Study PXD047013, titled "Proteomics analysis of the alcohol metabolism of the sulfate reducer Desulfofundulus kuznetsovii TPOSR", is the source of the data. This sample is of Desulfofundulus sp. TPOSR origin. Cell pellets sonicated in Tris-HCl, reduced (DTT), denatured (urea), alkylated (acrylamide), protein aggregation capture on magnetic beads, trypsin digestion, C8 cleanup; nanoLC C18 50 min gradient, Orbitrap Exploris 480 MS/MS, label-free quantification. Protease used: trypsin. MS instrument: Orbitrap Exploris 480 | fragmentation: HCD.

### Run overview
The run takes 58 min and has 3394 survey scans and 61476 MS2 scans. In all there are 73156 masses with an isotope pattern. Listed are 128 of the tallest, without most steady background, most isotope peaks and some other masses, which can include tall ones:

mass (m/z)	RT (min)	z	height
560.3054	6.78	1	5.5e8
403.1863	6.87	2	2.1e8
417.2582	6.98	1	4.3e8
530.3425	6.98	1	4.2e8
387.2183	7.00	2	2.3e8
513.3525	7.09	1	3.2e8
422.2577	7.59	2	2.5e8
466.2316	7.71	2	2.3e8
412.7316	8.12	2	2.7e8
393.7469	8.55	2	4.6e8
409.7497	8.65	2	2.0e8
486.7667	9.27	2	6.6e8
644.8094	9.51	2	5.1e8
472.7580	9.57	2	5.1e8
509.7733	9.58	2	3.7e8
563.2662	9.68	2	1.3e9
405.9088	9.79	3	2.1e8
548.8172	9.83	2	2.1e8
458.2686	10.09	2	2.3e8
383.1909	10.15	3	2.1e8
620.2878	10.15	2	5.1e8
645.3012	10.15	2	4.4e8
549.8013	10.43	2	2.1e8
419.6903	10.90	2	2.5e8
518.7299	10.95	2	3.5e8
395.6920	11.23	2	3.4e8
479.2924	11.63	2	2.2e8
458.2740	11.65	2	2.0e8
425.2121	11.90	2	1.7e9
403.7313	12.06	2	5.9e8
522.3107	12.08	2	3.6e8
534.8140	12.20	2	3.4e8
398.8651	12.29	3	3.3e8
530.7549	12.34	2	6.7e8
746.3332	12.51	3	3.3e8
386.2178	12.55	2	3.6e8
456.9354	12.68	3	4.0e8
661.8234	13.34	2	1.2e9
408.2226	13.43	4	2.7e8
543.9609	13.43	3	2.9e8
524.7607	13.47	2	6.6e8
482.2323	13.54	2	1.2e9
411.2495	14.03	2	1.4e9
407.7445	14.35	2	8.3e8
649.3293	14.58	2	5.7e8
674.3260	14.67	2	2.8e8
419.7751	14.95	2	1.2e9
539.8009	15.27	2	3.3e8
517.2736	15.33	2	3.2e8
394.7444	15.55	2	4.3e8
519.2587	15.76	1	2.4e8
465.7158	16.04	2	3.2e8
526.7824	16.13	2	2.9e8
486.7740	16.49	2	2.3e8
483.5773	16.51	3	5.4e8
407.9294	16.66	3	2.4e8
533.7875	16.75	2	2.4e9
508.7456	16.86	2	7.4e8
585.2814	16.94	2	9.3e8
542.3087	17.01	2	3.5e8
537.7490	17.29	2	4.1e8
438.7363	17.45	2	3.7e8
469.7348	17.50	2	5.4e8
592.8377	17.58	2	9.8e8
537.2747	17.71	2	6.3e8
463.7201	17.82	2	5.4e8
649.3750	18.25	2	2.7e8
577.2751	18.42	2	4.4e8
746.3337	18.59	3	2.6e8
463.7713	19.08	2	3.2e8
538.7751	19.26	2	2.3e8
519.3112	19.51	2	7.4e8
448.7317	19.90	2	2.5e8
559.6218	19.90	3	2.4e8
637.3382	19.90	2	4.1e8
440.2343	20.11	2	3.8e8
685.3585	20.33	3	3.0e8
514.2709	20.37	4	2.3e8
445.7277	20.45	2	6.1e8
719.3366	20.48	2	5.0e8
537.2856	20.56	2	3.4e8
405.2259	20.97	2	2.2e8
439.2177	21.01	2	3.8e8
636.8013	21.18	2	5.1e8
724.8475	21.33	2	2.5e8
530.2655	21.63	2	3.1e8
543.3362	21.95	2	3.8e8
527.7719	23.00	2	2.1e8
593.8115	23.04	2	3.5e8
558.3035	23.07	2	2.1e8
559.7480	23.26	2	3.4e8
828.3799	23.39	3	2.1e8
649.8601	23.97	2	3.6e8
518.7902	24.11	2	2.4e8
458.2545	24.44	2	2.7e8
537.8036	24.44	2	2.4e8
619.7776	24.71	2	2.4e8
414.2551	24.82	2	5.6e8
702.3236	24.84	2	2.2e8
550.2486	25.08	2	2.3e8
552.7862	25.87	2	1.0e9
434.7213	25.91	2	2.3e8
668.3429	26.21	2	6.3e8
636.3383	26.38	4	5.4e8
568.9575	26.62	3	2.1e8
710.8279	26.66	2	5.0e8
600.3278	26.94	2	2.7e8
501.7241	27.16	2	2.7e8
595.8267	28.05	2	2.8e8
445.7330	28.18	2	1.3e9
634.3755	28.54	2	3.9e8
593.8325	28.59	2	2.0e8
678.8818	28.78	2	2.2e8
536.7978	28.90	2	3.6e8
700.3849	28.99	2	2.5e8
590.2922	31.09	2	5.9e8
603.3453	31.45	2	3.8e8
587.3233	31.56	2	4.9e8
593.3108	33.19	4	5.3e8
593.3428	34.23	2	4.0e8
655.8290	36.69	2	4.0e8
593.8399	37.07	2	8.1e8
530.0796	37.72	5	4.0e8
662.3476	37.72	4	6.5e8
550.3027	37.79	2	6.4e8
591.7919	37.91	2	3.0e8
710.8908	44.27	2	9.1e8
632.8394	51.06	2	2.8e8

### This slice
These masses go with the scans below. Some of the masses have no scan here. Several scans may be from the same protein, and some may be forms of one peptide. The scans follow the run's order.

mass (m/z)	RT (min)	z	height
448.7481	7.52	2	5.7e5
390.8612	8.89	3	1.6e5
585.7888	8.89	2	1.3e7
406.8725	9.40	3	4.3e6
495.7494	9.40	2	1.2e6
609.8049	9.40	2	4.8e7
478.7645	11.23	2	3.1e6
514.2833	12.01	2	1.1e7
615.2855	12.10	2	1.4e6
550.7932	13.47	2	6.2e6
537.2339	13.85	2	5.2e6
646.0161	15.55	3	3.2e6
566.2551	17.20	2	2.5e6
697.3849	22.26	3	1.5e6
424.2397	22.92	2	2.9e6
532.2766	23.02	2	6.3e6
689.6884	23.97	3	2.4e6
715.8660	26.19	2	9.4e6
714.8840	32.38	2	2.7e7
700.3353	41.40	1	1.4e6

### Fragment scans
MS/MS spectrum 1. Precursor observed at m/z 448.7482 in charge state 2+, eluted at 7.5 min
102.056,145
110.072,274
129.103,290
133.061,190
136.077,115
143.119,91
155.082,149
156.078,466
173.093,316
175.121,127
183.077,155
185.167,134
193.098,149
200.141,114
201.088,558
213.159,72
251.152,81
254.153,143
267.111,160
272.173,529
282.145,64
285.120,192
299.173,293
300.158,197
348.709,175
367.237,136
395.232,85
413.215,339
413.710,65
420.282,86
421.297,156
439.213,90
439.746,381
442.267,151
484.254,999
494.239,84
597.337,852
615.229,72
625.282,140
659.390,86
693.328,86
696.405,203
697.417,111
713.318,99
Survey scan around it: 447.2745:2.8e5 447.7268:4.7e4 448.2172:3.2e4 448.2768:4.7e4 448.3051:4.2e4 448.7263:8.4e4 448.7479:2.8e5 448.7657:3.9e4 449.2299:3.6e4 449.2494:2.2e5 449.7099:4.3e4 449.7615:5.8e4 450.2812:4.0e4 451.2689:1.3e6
Fragment ions:
y1 +H: 156.078
y2 +E: 285.120
y3 +K: 413.215
y4 +A: 484.254
y5 +I: 597.337
y5 2+: 299.173
y6 +V: 696.405
y6 2+: 348.709
b2 +EA: 201.088
b3 +V: 300.158
y2-H2O: 267.111
b2-H2O: 183.077
b3-H2O: 282.145
b4-H2O: 395.232
a1: 102.056
a2: 173.093
p-H2O 2+: 439.746
internal-VI-CO: 185.167
internal-AK: 200.141
internal-VI: 213.159
internal-IAKE: 442.267
imm(H): 110.072
Matches:
  EAVIAKEH (confidence 0.99)

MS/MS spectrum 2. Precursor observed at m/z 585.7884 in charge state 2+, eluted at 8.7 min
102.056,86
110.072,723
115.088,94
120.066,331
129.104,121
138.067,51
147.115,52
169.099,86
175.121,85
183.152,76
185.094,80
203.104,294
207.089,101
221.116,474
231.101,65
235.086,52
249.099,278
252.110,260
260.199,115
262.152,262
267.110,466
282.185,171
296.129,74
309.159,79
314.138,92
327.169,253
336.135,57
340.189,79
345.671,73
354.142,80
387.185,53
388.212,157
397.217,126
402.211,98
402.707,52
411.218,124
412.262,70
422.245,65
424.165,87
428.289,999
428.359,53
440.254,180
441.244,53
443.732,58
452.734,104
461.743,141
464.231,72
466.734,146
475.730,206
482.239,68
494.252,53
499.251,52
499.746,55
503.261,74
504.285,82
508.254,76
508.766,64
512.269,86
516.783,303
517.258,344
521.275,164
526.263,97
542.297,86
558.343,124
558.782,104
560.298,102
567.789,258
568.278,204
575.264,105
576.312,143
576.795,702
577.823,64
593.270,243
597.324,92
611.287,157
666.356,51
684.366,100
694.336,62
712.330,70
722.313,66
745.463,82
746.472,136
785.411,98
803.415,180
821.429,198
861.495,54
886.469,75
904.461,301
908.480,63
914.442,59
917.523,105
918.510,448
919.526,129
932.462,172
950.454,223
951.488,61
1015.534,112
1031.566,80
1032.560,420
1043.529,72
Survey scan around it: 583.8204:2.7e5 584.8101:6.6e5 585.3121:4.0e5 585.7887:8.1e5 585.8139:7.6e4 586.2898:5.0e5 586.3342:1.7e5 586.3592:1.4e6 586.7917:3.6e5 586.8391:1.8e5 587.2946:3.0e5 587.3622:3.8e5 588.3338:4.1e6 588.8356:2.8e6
Fragment ions:
y1 +T: 120.066
y2 +T: 221.116
y5 +PLE: 560.298
y8 +SKE: 904.461
y8 2+: 452.734
y9 2+ +H: 521.275
b2 +EH: 267.110
b3 +S: 354.142
b4 +K: 482.239
b5 +E: 611.287
b7 +PL: 821.429
b7 2+: 411.218
b8 +E: 950.454
b8 2+: 475.730
b9 2+ +T: 526.263
y2-H2O: 203.104
y8-H2O: 886.469
y8-H2O 2+: 443.732
y9-H2O 2+: 512.269
b2-H2O: 249.099
b3-H2O: 336.135
b4-H2O: 464.231
b5-H2O: 593.270
b6-H2O 2+: 345.671
b7-H2O: 803.415
b7-H2O 2+: 402.211
b7-NH3 2+: 402.707
b8-H2O: 932.462
b8-H2O 2+: 466.734
b9-H2O 2+: 517.258
a1: 102.056
p-H2O 2+: 576.795
internal-EPL: 340.189
imm(H): 110.072
Matches:
  EHSKEPLETT (confidence 0.99)

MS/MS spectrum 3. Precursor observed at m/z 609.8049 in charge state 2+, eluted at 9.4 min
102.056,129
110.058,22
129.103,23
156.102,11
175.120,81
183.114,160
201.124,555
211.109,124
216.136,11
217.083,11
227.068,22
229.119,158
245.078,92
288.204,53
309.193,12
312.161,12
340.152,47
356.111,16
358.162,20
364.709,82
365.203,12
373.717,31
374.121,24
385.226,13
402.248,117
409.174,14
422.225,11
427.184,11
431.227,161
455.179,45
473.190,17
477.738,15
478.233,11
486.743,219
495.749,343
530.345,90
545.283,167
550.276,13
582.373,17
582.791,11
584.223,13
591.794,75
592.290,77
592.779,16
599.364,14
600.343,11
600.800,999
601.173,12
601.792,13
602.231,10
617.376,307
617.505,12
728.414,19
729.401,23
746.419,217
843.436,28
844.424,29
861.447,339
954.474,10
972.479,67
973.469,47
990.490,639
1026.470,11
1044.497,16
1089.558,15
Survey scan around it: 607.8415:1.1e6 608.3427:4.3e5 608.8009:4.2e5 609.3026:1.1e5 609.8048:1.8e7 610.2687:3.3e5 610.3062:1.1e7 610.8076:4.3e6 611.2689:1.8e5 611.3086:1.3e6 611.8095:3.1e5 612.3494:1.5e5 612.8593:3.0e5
Fragment ions:
y1 +R: 175.120
y2 +L: 288.204
y3 +N: 402.248
y4 +K: 530.345
y5 +S: 617.376
y5 2+: 309.193
y6 +E: 746.419
y6 2+: 373.717
y7 +D: 861.447
y7 2+: 431.227
y8 +E: 990.490
y8 2+: 495.749
y9 +V: 1089.558
y9 2+: 545.283
b2 +EV: 229.119
b3 +E: 358.162
b4 +D: 473.190
b5 +E: 602.231
b9: 1044.497
y5-H2O: 599.364
y6-H2O: 728.414
y6-H2O 2+: 364.709
y6-NH3 2+: 365.203
y7-H2O: 843.436
y7-NH3: 844.424
y7-H2O 2+: 422.225
y8-H2O: 972.479
y8-NH3: 973.469
y8-H2O 2+: 486.743
b2-H2O: 211.109
b3-H2O: 340.152
b4-H2O: 455.179
b5-H2O: 584.223
b9-H2O: 1026.470
a1: 102.056
a2: 201.124
p-H2O 2+: 600.800
internal-SK: 216.136
internal-ES: 217.083
internal-ED-H2O: 227.068
internal-ED: 245.078
internal-EDE-H2O: 356.111
internal-EDE: 374.121
Matches:
  EVEDESKNLR (confidence 0.99)

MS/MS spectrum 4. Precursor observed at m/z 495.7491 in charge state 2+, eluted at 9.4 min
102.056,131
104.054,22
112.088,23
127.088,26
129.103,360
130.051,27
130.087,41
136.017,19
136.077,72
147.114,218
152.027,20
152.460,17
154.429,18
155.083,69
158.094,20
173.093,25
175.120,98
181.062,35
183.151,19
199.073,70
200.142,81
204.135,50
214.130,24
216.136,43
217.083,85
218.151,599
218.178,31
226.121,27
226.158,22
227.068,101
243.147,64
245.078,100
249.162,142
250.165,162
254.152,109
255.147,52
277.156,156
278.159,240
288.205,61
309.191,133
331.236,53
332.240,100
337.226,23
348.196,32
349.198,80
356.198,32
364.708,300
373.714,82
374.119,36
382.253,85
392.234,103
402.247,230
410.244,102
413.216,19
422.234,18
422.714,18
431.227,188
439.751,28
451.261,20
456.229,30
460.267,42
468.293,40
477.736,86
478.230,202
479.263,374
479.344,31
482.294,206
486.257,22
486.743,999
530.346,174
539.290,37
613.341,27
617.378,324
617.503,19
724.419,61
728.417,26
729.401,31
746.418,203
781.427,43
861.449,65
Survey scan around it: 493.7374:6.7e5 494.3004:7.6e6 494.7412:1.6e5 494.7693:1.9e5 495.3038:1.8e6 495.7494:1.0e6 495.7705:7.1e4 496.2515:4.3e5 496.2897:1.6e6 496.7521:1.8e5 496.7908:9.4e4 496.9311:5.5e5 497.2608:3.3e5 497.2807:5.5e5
Compared with scan 3, the neutral mass is about 228.11 Da lighter. The two peak together, so the shorter may have broken off the longer in the ion source. Shared peaks include that scan's y3, y4, y5, y5 2+, y6, y6 2+, y7 and y7 2+. Shifted by that mass: scan 3's b4 to 245.078 (b2 here), b5 to 374.119 (b3 here).
Fragment ions:
y1 +R: 175.120
y2 +L: 288.205
y3 +N: 402.247
y4 +K: 530.346
y5 +S: 617.378
y5 2+: 309.191
y6 +E: 746.418
y6 2+: 373.714
y7 +D: 861.449
y7 2+: 431.227
b2 +ED: 245.078
b3 +E: 374.119
y1-NH3: 158.094
y6-H2O: 728.417
y6-NH3: 729.401
y6-H2O 2+: 364.708
y7-NH3 2+: 422.714
b2-H2O: 227.068
a1: 102.056
a2: 217.083
p-H2O 2+: 486.743
internal-SK: 216.136
internal-KN: 243.147
imm(R-NH3): 112.088
Matches:
  EDESKNLR (confidence 0.99)

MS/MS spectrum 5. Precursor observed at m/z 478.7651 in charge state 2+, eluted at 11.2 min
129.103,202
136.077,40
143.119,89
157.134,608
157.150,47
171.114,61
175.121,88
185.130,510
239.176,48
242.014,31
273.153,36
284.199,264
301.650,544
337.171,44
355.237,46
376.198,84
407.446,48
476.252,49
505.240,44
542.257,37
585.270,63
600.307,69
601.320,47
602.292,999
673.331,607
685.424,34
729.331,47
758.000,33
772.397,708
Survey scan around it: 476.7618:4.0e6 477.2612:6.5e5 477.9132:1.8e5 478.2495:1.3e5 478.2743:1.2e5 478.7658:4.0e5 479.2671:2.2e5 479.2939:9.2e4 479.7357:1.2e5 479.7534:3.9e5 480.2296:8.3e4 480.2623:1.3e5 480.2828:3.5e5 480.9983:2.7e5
Fragment ions:
y1 +R: 175.121
y3 +SN: 376.198
y4 +E: 505.240
y5 +P: 602.292
y5 2+: 301.650
y6 +A: 673.331
y6 2+: 337.171
y7 +V: 772.397
b2 +AI: 185.130
b3 +V: 284.199
b4 +A: 355.237
y5-NH3: 585.270
a2: 157.134
internal-VA-CO: 143.119
internal-VA: 171.114
Matches:
  AIVAPESNR (confidence 0.99)

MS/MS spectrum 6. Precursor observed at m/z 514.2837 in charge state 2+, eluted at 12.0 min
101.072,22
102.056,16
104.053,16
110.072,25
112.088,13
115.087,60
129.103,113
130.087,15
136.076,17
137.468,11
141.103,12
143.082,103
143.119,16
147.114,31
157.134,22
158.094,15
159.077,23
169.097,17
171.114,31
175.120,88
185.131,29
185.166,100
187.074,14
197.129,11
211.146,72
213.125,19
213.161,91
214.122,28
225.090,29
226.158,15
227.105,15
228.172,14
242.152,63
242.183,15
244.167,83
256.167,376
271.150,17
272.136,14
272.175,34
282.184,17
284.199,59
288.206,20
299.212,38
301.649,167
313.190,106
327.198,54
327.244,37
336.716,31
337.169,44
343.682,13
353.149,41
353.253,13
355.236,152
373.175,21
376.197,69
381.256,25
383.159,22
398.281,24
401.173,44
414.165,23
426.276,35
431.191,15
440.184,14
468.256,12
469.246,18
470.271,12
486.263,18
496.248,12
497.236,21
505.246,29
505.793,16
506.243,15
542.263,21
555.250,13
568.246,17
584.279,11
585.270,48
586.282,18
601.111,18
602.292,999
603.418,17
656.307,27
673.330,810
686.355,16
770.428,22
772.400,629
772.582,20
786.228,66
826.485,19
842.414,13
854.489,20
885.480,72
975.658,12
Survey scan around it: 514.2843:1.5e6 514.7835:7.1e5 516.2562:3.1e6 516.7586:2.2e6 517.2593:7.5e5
Compared with scan 5, this peptide measures about 71.04 Da heavier. Recurring here: scan 5's y1, y3, y4, y5, y5 2+, y6, y6 2+ and y7. Shifted by that mass: that scan's b2 to 256.167 (b3 here), b3 to 355.236 (b4 here), b4 to 426.276 (b5 here).
Fragment ions:
y1 +R: 175.120
y3 +SN: 376.197
y4 +E: 505.246
y5 +P: 602.292
y5 2+: 301.649
y6 +A: 673.330
y6 2+: 337.169
y7 +V: 772.400
y8 +I: 885.480
b2 +AA: 143.082
b3 +I: 256.167
b4 +V: 355.236
b5 +A: 426.276
y1-NH3: 158.094
y2-NH3: 272.136
y5-H2O: 584.279
y5-NH3: 585.270
y6-NH3: 656.307
a2: 115.087
a3: 228.172
a4: 327.244
a5: 398.281
internal-AP-CO: 141.103
internal-VA-CO: 143.119
internal-AI-CO: 157.134
internal-AP: 169.097
internal-VA: 171.114
internal-AI: 185.131
internal-IV-CO: 185.166
internal-IV: 213.161
internal-PE: 227.105
internal-AIV: 284.199
imm(E): 102.056
imm(R-NH3): 112.088
Matches:
  AAIVAPESNR (confidence 0.99)

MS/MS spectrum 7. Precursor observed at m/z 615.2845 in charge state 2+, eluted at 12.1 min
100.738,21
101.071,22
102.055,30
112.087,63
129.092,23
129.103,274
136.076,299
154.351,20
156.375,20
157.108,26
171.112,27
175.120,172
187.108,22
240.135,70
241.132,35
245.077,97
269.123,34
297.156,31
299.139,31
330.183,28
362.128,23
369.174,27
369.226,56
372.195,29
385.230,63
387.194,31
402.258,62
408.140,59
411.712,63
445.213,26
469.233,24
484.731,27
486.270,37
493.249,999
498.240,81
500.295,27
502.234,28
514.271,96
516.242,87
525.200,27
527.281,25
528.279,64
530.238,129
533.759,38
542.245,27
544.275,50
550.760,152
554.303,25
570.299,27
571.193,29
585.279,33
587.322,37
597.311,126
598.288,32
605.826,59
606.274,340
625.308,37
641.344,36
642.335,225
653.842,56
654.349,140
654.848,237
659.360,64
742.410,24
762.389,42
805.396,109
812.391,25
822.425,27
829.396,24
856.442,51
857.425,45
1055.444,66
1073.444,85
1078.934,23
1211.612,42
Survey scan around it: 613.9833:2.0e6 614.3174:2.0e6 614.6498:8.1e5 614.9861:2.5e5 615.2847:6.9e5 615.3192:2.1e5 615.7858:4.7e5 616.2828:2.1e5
Fragment ions:
y1 +R: 175.120
y3 +AR: 402.258
y5 +QE: 659.360
y5 2+: 330.183
y6 +Y: 822.425
y6 2+: 411.712
y7 2+ +Y: 493.249
y8 2+ +D: 550.760
b2 +ED: 245.077
b3 +Y: 408.140
b8: 1055.444
y1-H2O: 157.108
y3-NH3: 385.230
y4-NH3: 514.271
y5-H2O: 641.344
y5-NH3: 642.335
y6-NH3: 805.396
y7-NH3 2+: 484.731
y8-NH3 2+: 542.245
a1: 102.055
p-H2O 2+: 606.274
imm(Q): 101.071
imm(R-NH3): 112.087
imm(Y): 136.076
Matches:
  EDYYQEARR (confidence 0.99)

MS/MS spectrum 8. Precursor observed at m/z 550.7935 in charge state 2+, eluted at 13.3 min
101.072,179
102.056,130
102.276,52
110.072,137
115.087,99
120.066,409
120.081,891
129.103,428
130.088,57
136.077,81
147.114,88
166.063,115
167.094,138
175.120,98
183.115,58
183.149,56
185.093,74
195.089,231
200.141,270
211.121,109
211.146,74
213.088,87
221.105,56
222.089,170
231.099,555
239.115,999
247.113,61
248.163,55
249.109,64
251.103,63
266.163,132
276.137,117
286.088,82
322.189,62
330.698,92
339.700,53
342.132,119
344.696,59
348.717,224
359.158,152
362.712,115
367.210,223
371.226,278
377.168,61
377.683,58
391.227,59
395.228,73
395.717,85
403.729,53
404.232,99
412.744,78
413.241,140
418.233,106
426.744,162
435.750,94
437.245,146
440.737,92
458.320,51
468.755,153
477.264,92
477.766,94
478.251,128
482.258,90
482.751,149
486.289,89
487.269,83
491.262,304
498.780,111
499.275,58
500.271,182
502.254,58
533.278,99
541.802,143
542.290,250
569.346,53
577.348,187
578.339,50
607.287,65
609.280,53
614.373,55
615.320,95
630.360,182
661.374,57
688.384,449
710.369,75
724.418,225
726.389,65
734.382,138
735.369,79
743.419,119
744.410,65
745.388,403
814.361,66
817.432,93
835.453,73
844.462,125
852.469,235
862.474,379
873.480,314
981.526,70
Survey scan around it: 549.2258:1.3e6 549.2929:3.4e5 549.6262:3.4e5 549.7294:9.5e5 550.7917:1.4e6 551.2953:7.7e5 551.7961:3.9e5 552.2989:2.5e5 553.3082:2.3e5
Fragment ions:
y1 +T: 120.066
y2 +E: 249.109
y3 +Q: 377.168
y6 +PLF: 734.382
y7 +K: 862.474
y8 2+ +H: 500.271
b2 +TH: 239.115
b3 +K: 367.210
b5 +PL: 577.348
b6 +F: 724.418
b6 2+: 362.712
b7 +Q: 852.469
b7 2+: 426.744
b8 +E: 981.526
b8 2+: 491.262
y1-H2O: 102.056
y2-H2O: 231.099
y3-H2O: 359.158
y7-H2O: 844.462
b2-H2O: 221.105
b7-NH3: 835.453
b7-NH3 2+: 418.233
b8-H2O 2+: 482.258
b8-NH3 2+: 482.751
a2: 211.121
p-NH3 2+: 542.290
internal-PL-CO: 183.149
internal-PL: 211.146
internal-HK: 266.163
internal-FQ: 276.137
internal-PLFQE: 615.320
imm(Q): 101.072
imm(H): 110.072
imm(F): 120.081
Matches:
  THKPLFQET (confidence 0.99)

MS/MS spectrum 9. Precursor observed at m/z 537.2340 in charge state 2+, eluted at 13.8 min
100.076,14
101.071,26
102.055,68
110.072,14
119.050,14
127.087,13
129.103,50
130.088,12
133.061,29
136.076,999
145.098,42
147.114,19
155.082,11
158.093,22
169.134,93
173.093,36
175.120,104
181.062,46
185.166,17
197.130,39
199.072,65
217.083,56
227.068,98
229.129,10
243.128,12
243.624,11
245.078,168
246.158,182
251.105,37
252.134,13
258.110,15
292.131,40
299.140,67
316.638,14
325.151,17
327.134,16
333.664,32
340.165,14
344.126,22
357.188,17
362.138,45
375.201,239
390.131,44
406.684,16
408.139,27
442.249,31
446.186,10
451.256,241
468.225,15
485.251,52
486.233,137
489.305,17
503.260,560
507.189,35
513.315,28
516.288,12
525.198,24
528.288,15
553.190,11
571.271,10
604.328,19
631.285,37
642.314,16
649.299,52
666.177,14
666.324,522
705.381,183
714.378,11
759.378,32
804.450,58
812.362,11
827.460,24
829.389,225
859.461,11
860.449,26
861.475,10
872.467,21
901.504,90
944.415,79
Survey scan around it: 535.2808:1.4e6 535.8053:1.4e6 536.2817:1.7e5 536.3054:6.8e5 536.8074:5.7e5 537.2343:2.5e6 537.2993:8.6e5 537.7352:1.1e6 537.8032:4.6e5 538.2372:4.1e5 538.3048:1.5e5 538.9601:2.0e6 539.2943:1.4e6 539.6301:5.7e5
Compared with scan 7, this peptide measures about 156.10 Da lighter. Shared peaks include that scan's b2, b3 and y1. Shifted by that mass, divided by the ion's charge: scan 7's y3 to 246.158 (y2 here), y5 to 503.260 (y4 here), y5 2+ to 252.134 (y4 2+ here), y6 to 666.324 (y5 here), y6 2+ to 333.664 (y5 2+ here).
Fragment ions:
y1 +R: 175.120
y2 +A: 246.158
y3 +E: 375.201
y4 +Q: 503.260
y4 2+: 252.134
y5 +Y: 666.324
y5 2+: 333.664
y6 +Y: 829.389
y7 +D: 944.415
b2 +ED: 245.078
b3 +Y: 408.139
y1-NH3: 158.093
y2-NH3: 229.129
y3-H2O: 357.188
y4-H2O: 485.251
y4-NH3: 486.233
y4-H2O 2+: 243.128
y5-NH3: 649.299
y5-NH3 2+: 325.151
y6-NH3: 812.362
y6-NH3 2+: 406.684
b2-H2O: 227.068
b3-H2O: 390.131
a1: 102.055
a2: 217.083
internal-QE: 258.110
internal-YQ: 292.131
internal-YY-CO: 299.140
internal-YY: 327.134
imm(Q): 101.071
imm(Y): 136.076
Matches:
  EDYYQEAR (confidence 0.99)

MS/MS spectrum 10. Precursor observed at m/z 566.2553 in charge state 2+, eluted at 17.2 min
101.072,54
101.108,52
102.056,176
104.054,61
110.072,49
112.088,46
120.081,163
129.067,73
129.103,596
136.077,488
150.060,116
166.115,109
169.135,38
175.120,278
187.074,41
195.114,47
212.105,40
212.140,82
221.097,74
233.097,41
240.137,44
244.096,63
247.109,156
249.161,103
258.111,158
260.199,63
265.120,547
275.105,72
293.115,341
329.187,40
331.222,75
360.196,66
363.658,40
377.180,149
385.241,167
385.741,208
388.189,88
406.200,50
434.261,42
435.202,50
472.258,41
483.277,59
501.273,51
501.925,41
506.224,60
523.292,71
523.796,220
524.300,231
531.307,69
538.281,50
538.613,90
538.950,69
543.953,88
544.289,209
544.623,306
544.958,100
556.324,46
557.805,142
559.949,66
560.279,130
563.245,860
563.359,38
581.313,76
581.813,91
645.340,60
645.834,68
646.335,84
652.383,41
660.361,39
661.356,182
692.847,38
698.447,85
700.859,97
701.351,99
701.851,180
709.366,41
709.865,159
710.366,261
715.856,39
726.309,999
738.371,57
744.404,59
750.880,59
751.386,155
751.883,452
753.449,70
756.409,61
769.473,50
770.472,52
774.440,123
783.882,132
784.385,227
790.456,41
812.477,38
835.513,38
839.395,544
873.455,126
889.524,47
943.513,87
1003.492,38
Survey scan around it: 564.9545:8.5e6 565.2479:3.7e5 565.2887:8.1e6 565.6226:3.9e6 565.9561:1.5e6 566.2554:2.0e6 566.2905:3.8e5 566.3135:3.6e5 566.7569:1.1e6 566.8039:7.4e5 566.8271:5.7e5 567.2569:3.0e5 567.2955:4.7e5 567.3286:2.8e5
Fragment ions:
y1 +R: 175.120
y3 +SD: 377.180
y4 +E: 506.224
y5 +G: 563.245
y6 +Y: 726.309
y6 2+: 363.658
y7 +L: 839.395
b2 +EY: 293.115
b3 +L: 406.200
b2-H2O: 275.105
b3-H2O: 388.189
a1: 102.056
a2: 265.120
imm(R-NH3): 112.088
imm(Y): 136.077
Matches:
  EYLYGESDR (confidence 0.99)

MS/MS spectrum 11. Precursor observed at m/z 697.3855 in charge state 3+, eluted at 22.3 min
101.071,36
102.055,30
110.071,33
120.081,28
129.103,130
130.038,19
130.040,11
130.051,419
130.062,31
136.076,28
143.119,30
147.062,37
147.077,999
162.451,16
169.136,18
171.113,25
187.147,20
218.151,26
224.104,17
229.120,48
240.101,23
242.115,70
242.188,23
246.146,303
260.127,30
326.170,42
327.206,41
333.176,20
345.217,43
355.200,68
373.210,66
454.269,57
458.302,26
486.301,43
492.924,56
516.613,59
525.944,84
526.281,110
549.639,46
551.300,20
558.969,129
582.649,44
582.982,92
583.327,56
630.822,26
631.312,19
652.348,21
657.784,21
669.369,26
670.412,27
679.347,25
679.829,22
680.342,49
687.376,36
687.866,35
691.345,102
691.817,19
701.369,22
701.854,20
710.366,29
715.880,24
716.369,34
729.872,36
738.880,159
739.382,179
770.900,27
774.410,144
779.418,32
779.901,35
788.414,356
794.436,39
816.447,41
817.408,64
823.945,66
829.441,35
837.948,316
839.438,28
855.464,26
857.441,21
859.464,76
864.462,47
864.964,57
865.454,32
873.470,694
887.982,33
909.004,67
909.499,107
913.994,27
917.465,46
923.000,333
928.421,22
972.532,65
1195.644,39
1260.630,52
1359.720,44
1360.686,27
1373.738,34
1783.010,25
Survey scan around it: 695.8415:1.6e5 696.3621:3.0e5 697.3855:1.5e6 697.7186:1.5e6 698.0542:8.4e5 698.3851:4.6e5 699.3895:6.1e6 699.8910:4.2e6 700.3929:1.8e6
Fragment ions:
y1 +Q: 147.077
y2 +V: 246.146
y3 +V: 345.217
y16 2+: 859.464
b3 +AST: 260.127
b4 +I: 373.210
b5 +L: 486.301
b8 +SKD: 816.447
b11 +HLE: 1195.644
b13 2+ +SH: 710.366
b14 2+ +G: 738.880
b15 2+ +V: 788.414
b16 2+ +V: 837.948
b17 2+ +A: 873.470
b18 2+ +V: 923.000
b19 2+ +V: 972.532
y1-NH3: 130.051
y2-NH3: 229.120
y3-H2O: 327.206
b3-H2O: 242.115
b4-H2O: 355.200
b13-H2O 2+: 701.369
b13-NH3 2+: 701.854
b14-H2O 2+: 729.872
b15-H2O 2+: 779.418
b15-NH3 2+: 779.901
b16-NH3 2+: 829.441
b17-H2O 2+: 864.462
b17-NH3 2+: 864.964
b18-H2O 2+: 913.994
a5: 458.302
internal-VA-CO: 143.119
internal-VA: 171.113
imm(Q): 101.071
imm(E): 102.055
imm(H): 110.071
b14 2+ isotope: 739.382
Matches:
  ASTILSKDHLESHGVVAVVQ (confidence 0.99)

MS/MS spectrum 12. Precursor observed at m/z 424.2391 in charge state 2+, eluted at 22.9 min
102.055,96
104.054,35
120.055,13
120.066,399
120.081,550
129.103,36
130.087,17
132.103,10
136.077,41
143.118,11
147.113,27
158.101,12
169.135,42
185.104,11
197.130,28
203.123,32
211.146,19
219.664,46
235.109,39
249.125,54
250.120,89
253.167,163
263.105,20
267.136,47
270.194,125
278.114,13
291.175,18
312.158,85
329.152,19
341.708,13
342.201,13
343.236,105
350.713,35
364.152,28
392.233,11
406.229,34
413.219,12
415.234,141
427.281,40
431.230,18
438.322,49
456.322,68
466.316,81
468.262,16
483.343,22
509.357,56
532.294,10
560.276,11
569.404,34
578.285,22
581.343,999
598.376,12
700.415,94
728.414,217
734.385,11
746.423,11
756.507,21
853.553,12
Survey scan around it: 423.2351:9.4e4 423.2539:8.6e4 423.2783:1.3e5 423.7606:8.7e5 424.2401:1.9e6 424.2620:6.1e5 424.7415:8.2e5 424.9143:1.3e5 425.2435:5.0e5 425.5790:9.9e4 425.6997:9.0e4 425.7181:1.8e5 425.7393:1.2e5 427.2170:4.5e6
Fragment ions:
y1 +T: 120.066
y2 +F: 267.136
y5 +PVD: 578.285
y6 +R: 734.385
b2 +LR: 270.194
b4 +PV: 466.316
b5 +D: 581.343
b5 2+: 291.175
b6 +F: 728.414
y1-H2O: 102.055
y2-H2O: 249.125
y3-H2O: 364.152
y5-H2O: 560.276
b2-NH3: 253.167
a4: 438.322
a6: 700.415
p-H2O 2+: 415.234
internal-PV-CO: 169.135
internal-PV: 197.130
internal-DF-CO: 235.109
internal-DF: 263.105
internal-PVD: 312.158
internal-RPVD: 468.262
imm(F): 120.081
Matches:
  LRPVDFT (confidence 0.95)

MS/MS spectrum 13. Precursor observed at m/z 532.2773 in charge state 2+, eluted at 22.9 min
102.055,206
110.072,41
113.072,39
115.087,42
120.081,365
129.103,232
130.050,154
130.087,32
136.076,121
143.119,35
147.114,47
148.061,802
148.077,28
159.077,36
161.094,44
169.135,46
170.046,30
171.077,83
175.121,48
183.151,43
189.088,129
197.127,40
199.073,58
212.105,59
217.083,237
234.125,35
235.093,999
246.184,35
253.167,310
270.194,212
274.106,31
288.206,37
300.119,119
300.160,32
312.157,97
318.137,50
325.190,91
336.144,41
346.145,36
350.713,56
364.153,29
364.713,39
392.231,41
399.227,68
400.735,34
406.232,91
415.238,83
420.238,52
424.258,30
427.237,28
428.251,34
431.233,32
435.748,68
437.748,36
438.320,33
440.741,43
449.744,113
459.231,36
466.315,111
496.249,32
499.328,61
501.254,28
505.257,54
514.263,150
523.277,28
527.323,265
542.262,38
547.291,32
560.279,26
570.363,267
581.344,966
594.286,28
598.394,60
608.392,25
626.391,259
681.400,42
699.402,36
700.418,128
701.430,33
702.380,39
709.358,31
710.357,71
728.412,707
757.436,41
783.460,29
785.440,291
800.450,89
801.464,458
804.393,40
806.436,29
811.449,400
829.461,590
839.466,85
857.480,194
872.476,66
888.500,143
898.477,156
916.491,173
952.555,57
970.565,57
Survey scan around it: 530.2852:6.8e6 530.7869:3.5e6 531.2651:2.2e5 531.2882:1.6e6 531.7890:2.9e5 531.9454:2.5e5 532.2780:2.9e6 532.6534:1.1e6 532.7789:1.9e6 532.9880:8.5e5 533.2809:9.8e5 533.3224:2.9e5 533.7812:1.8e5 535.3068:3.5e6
Relative to scan 12, this peptide measures about 216.08 Da heavier. Recurring here: that scan's b2, b4, b5 and b6. Moved by the same mass: that scan's y1 to 336.144 (y3 here).
Fragment ions:
y1 +E: 148.061
y2 +S: 235.093
y3 +T: 336.144
b2 +LR: 270.194
b4 +PV: 466.315
b5 +D: 581.344
b6 +F: 728.412
b6 2+: 364.713
b7 +T: 829.461
b7 2+: 415.238
b8 +S: 916.491
y1-H2O: 130.050
y2-H2O: 217.083
b2-NH3: 253.167
b7-H2O: 811.449
b7-H2O 2+: 406.232
b8-H2O: 898.477
b8-H2O 2+: 449.744
a4: 438.320
a6: 700.418
a7: 801.464
a8: 888.500
p-H2O 2+: 523.277
internal-TS-CO: 161.094
internal-TS-H2O: 171.077
internal-TS: 189.088
internal-PVD: 312.157
internal-DFT-H2O: 346.145
internal-DFT: 364.153
internal-PVDFT: 560.279
imm(E): 102.055
imm(F): 120.081
Matches:
  LRPVDFTSE (confidence 0.99)

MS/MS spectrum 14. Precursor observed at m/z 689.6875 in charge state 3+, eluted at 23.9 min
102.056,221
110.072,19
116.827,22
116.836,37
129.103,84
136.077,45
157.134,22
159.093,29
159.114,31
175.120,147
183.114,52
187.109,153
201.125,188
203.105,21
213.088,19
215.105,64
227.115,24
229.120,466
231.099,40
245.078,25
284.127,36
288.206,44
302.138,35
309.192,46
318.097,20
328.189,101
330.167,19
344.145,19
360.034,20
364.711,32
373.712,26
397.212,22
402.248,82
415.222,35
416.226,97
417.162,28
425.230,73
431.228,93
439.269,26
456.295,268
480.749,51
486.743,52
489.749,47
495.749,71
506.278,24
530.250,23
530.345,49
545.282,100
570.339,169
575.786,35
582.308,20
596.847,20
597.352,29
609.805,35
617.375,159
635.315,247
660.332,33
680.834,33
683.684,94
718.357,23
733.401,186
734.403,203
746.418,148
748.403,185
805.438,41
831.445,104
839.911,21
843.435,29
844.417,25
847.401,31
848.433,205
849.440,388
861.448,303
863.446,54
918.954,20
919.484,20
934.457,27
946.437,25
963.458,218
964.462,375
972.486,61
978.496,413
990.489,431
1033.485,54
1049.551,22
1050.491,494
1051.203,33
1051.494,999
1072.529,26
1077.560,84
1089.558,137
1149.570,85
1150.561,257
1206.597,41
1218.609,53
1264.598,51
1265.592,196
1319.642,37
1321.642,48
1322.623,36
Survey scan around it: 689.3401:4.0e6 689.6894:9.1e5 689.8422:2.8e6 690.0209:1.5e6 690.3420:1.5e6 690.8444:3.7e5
Against scan 3, the neutral mass is about 848.45 Da heavier. Recurring here: scan 3's y6, y6 2+, y7, y7 2+, y8, y8 2+, y9 and y9 2+. Shifted by that mass: that scan's b2 to 1077.560 (b9 here), b3 to 1206.597 (b10 here), b4 to 1321.642 (b11 here).
Fragment ions:
y1 +R: 175.120
y2 +L: 288.206
y3 +N: 402.248
y4 +K: 530.345
y5 +S: 617.375
y5 2+: 309.192
y6 +E: 746.418
y6 2+: 373.712
y7 +D: 861.448
y7 2+: 431.228
y8 +E: 990.489
y8 2+: 495.749
y9 +V: 1089.558
y9 2+: 545.282
y10 +E: 1218.609
y10 2+: 609.805
b7: 849.440
b7 2+: 425.230
b8 +E: 978.496
b8 2+: 489.749
b9 +V: 1077.560
b10 +E: 1206.597
b11 +D: 1321.642
y6-H2O 2+: 364.711
y7-H2O: 843.435
y7-NH3: 844.417
y8-H2O: 972.486
y8-H2O 2+: 486.743
y9-NH3: 1072.529
y14-NH3 2+: 847.401
b2-NH3: 227.115
b7-H2O: 831.445
b7-H2O 2+: 416.226
b8-H2O 2+: 480.749
p-H2O 3+: 683.684
internal-EIS: 330.167
internal-VED: 344.145
imm(E): 102.056
imm(Y): 136.077
Matches:
  SRIYEISEVEDESKNLR (confidence 0.95)
Apparently also in the isolation window: LDVSDDYNPAIR, 2+, precursor 689.34. Ions: b2 229.120, b3 328.189, b4 415.222, y4 456.295, b5 530.250, y5 570.339, y6 733.401, y7 848.433, y8 963.458, y9 1050.491

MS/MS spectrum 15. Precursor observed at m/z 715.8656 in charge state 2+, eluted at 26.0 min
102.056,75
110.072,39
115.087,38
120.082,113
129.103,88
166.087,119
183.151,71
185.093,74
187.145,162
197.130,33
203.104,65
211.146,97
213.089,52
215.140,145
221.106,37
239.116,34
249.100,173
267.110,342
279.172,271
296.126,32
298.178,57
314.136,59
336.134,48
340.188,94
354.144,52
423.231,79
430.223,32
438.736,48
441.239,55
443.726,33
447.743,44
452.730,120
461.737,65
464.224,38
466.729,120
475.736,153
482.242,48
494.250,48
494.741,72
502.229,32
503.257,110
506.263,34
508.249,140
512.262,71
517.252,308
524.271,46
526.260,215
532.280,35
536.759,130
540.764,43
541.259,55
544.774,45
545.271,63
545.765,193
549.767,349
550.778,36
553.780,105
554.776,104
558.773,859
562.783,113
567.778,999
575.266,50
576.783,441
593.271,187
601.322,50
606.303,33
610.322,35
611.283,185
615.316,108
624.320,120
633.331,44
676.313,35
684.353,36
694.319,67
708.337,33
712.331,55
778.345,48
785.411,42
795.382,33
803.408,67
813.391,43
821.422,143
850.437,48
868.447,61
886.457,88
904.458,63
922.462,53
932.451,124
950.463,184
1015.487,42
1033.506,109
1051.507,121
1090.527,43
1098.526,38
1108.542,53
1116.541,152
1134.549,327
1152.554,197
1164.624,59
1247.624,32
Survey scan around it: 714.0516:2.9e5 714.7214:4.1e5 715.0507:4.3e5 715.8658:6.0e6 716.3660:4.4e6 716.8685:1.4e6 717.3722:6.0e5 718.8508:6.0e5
Compared with scan 2, the neutral mass is about 260.15 Da heavier. Shared peaks include scan 2's b2, b3, b4, b5, b7, b8, b8 2+ and b9 2+. Shifted by that mass: scan 2's y8 to 1164.624 (y10 here).
Fragment ions:
y1 +F: 166.087
y2 +I: 279.172
y10: 1164.624
b2 +EH: 267.110
b3 +S: 354.144
b4 +K: 482.242
b5 +E: 611.283
b6 +P: 708.337
b7 +L: 821.422
b8 +E: 950.463
b8 2+: 475.736
b9 +T: 1051.507
b9 2+: 526.260
b10 +T: 1152.554
b10 2+: 576.783
b11 2+ +I: 633.331
b2-H2O: 249.100
b3-H2O: 336.134
b4-H2O: 464.224
b5-H2O: 593.271
b7-H2O: 803.408
b8-H2O: 932.451
b8-H2O 2+: 466.729
b9-H2O: 1033.506
b9-H2O 2+: 517.252
b10-H2O: 1134.549
b10-H2O 2+: 567.778
b11-H2O: 1247.624
b11-H2O 2+: 624.320
a1: 102.056
a2: 239.116
internal-PL-CO: 183.151
internal-TT-H2O: 185.093
internal-TI-CO: 187.145
internal-TI-H2O: 197.130
internal-TT: 203.104
internal-PL: 211.146
internal-TI: 215.140
internal-EPL: 340.188
internal-PLET: 441.239
imm(H): 110.072
imm(F): 120.082
Matches:
  EHSKEPLETTIF (confidence 0.99)

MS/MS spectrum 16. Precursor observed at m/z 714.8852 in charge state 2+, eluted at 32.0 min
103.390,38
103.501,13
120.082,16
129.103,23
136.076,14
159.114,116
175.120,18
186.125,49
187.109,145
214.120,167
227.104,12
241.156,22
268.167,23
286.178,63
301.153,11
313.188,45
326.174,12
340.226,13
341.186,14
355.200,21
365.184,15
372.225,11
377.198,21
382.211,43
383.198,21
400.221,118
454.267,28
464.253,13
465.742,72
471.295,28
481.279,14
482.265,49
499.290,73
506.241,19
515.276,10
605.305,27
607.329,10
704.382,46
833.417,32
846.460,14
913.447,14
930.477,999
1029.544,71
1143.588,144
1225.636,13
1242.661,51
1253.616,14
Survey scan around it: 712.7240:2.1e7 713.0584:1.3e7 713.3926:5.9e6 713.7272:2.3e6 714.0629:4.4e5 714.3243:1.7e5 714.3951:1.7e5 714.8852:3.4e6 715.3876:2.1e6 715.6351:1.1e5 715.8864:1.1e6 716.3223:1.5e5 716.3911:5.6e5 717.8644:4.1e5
Fragment ions:
y1 +R: 175.120
y3 +MA: 377.198
y4 +E: 506.241
y5 +V: 605.305
y6 +V: 704.382
y7 +E: 833.417
y8 +P: 930.477
y8 2+: 465.742
y9 +V: 1029.544
y9 2+: 515.276
y10 +N: 1143.588
y11 +V: 1242.661
b2 +SV: 187.109
b3 +V: 286.178
b4 +N: 400.221
b5 +V: 499.290
y8-NH3: 913.447
y11-NH3: 1225.636
b3-H2O: 268.167
b4-H2O: 382.211
b4-NH3: 383.198
b5-H2O: 481.279
b5-NH3: 482.265
a2: 159.114
a4: 372.225
a5: 471.295
internal-VN-CO: 186.125
internal-VN: 214.120
internal-PE: 227.104
internal-VVN: 313.188
internal-VPE: 326.174
Matches:
  SVVNVPEVVEMAR (confidence 0.99)

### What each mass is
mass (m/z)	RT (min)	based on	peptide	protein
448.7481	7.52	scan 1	EAVIAKEH	Heterodisulfide reductase subunit A (A0A1M6DM15)
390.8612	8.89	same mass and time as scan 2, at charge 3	EHSKEPLETT	Heterodisulfide reductase subunit A (A0A1M6DM15)
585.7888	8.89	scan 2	EHSKEPLETT	Heterodisulfide reductase subunit A (A0A1M6DM15)
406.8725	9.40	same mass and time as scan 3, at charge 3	EVEDESKNLR	Heterodisulfide reductase subunit A (A0A1M6DM15)
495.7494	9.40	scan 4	EDESKNLR	Heterodisulfide reductase subunit A (A0A1M6DM15)
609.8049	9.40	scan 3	EVEDESKNLR	Heterodisulfide reductase subunit A (A0A1M6DM15)
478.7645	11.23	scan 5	AIVAPESNR	Heterodisulfide reductase subunit A (A0A1M6DM15)
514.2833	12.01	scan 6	AAIVAPESNR	Heterodisulfide reductase subunit A (A0A1M6DM15)
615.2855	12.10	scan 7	EDYYQEARR	Heterodisulfide reductase subunit A (A0A1M6DM15)
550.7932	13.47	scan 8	THKPLFQET	Heterodisulfide reductase subunit A (A0A1M6DM15)
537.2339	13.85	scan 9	EDYYQEAR	Heterodisulfide reductase subunit A (A0A1M6DM15)
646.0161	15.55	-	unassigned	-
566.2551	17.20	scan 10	EYLYGESDR	Heterodisulfide reductase subunit A (A0A1M6DM15)
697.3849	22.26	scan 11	ASTILSKDHLESHGVVAVVQ	Heterodisulfide reductase subunit A (A0A1M6DM15)
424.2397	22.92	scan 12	LRPVDFT	Heterodisulfide reductase subunit A (A0A1M6DM15)
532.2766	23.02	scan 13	LRPVDFTSE	Heterodisulfide reductase subunit A (A0A1M6DM15)
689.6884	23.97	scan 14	SRIYEISEVEDESKNLR	Heterodisulfide reductase subunit A (A0A1M6DM15)
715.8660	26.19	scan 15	EHSKEPLETTIF	Heterodisulfide reductase subunit A (A0A1M6DM15)
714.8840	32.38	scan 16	SVVNVPEVVEMAR	Heterodisulfide reductase subunit A (A0A1M6DM15)
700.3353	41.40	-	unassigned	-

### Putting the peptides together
- Scans 1, 2, 3, 4, 5, 6, 7, 8, 9, 10, 11, 12, 13, 14, 15 and 16: 16 peptides of Heterodisulfide reductase subunit A (SAMN02745219_00967, A0A1M6DM15, Desulfofundulus thermosubterraneus). These scans cover residues 263-280, 309-325, 456-468, 512-520, 694-702, 780-788, 835-844, 867-875 and 903-922 of its 991 residues.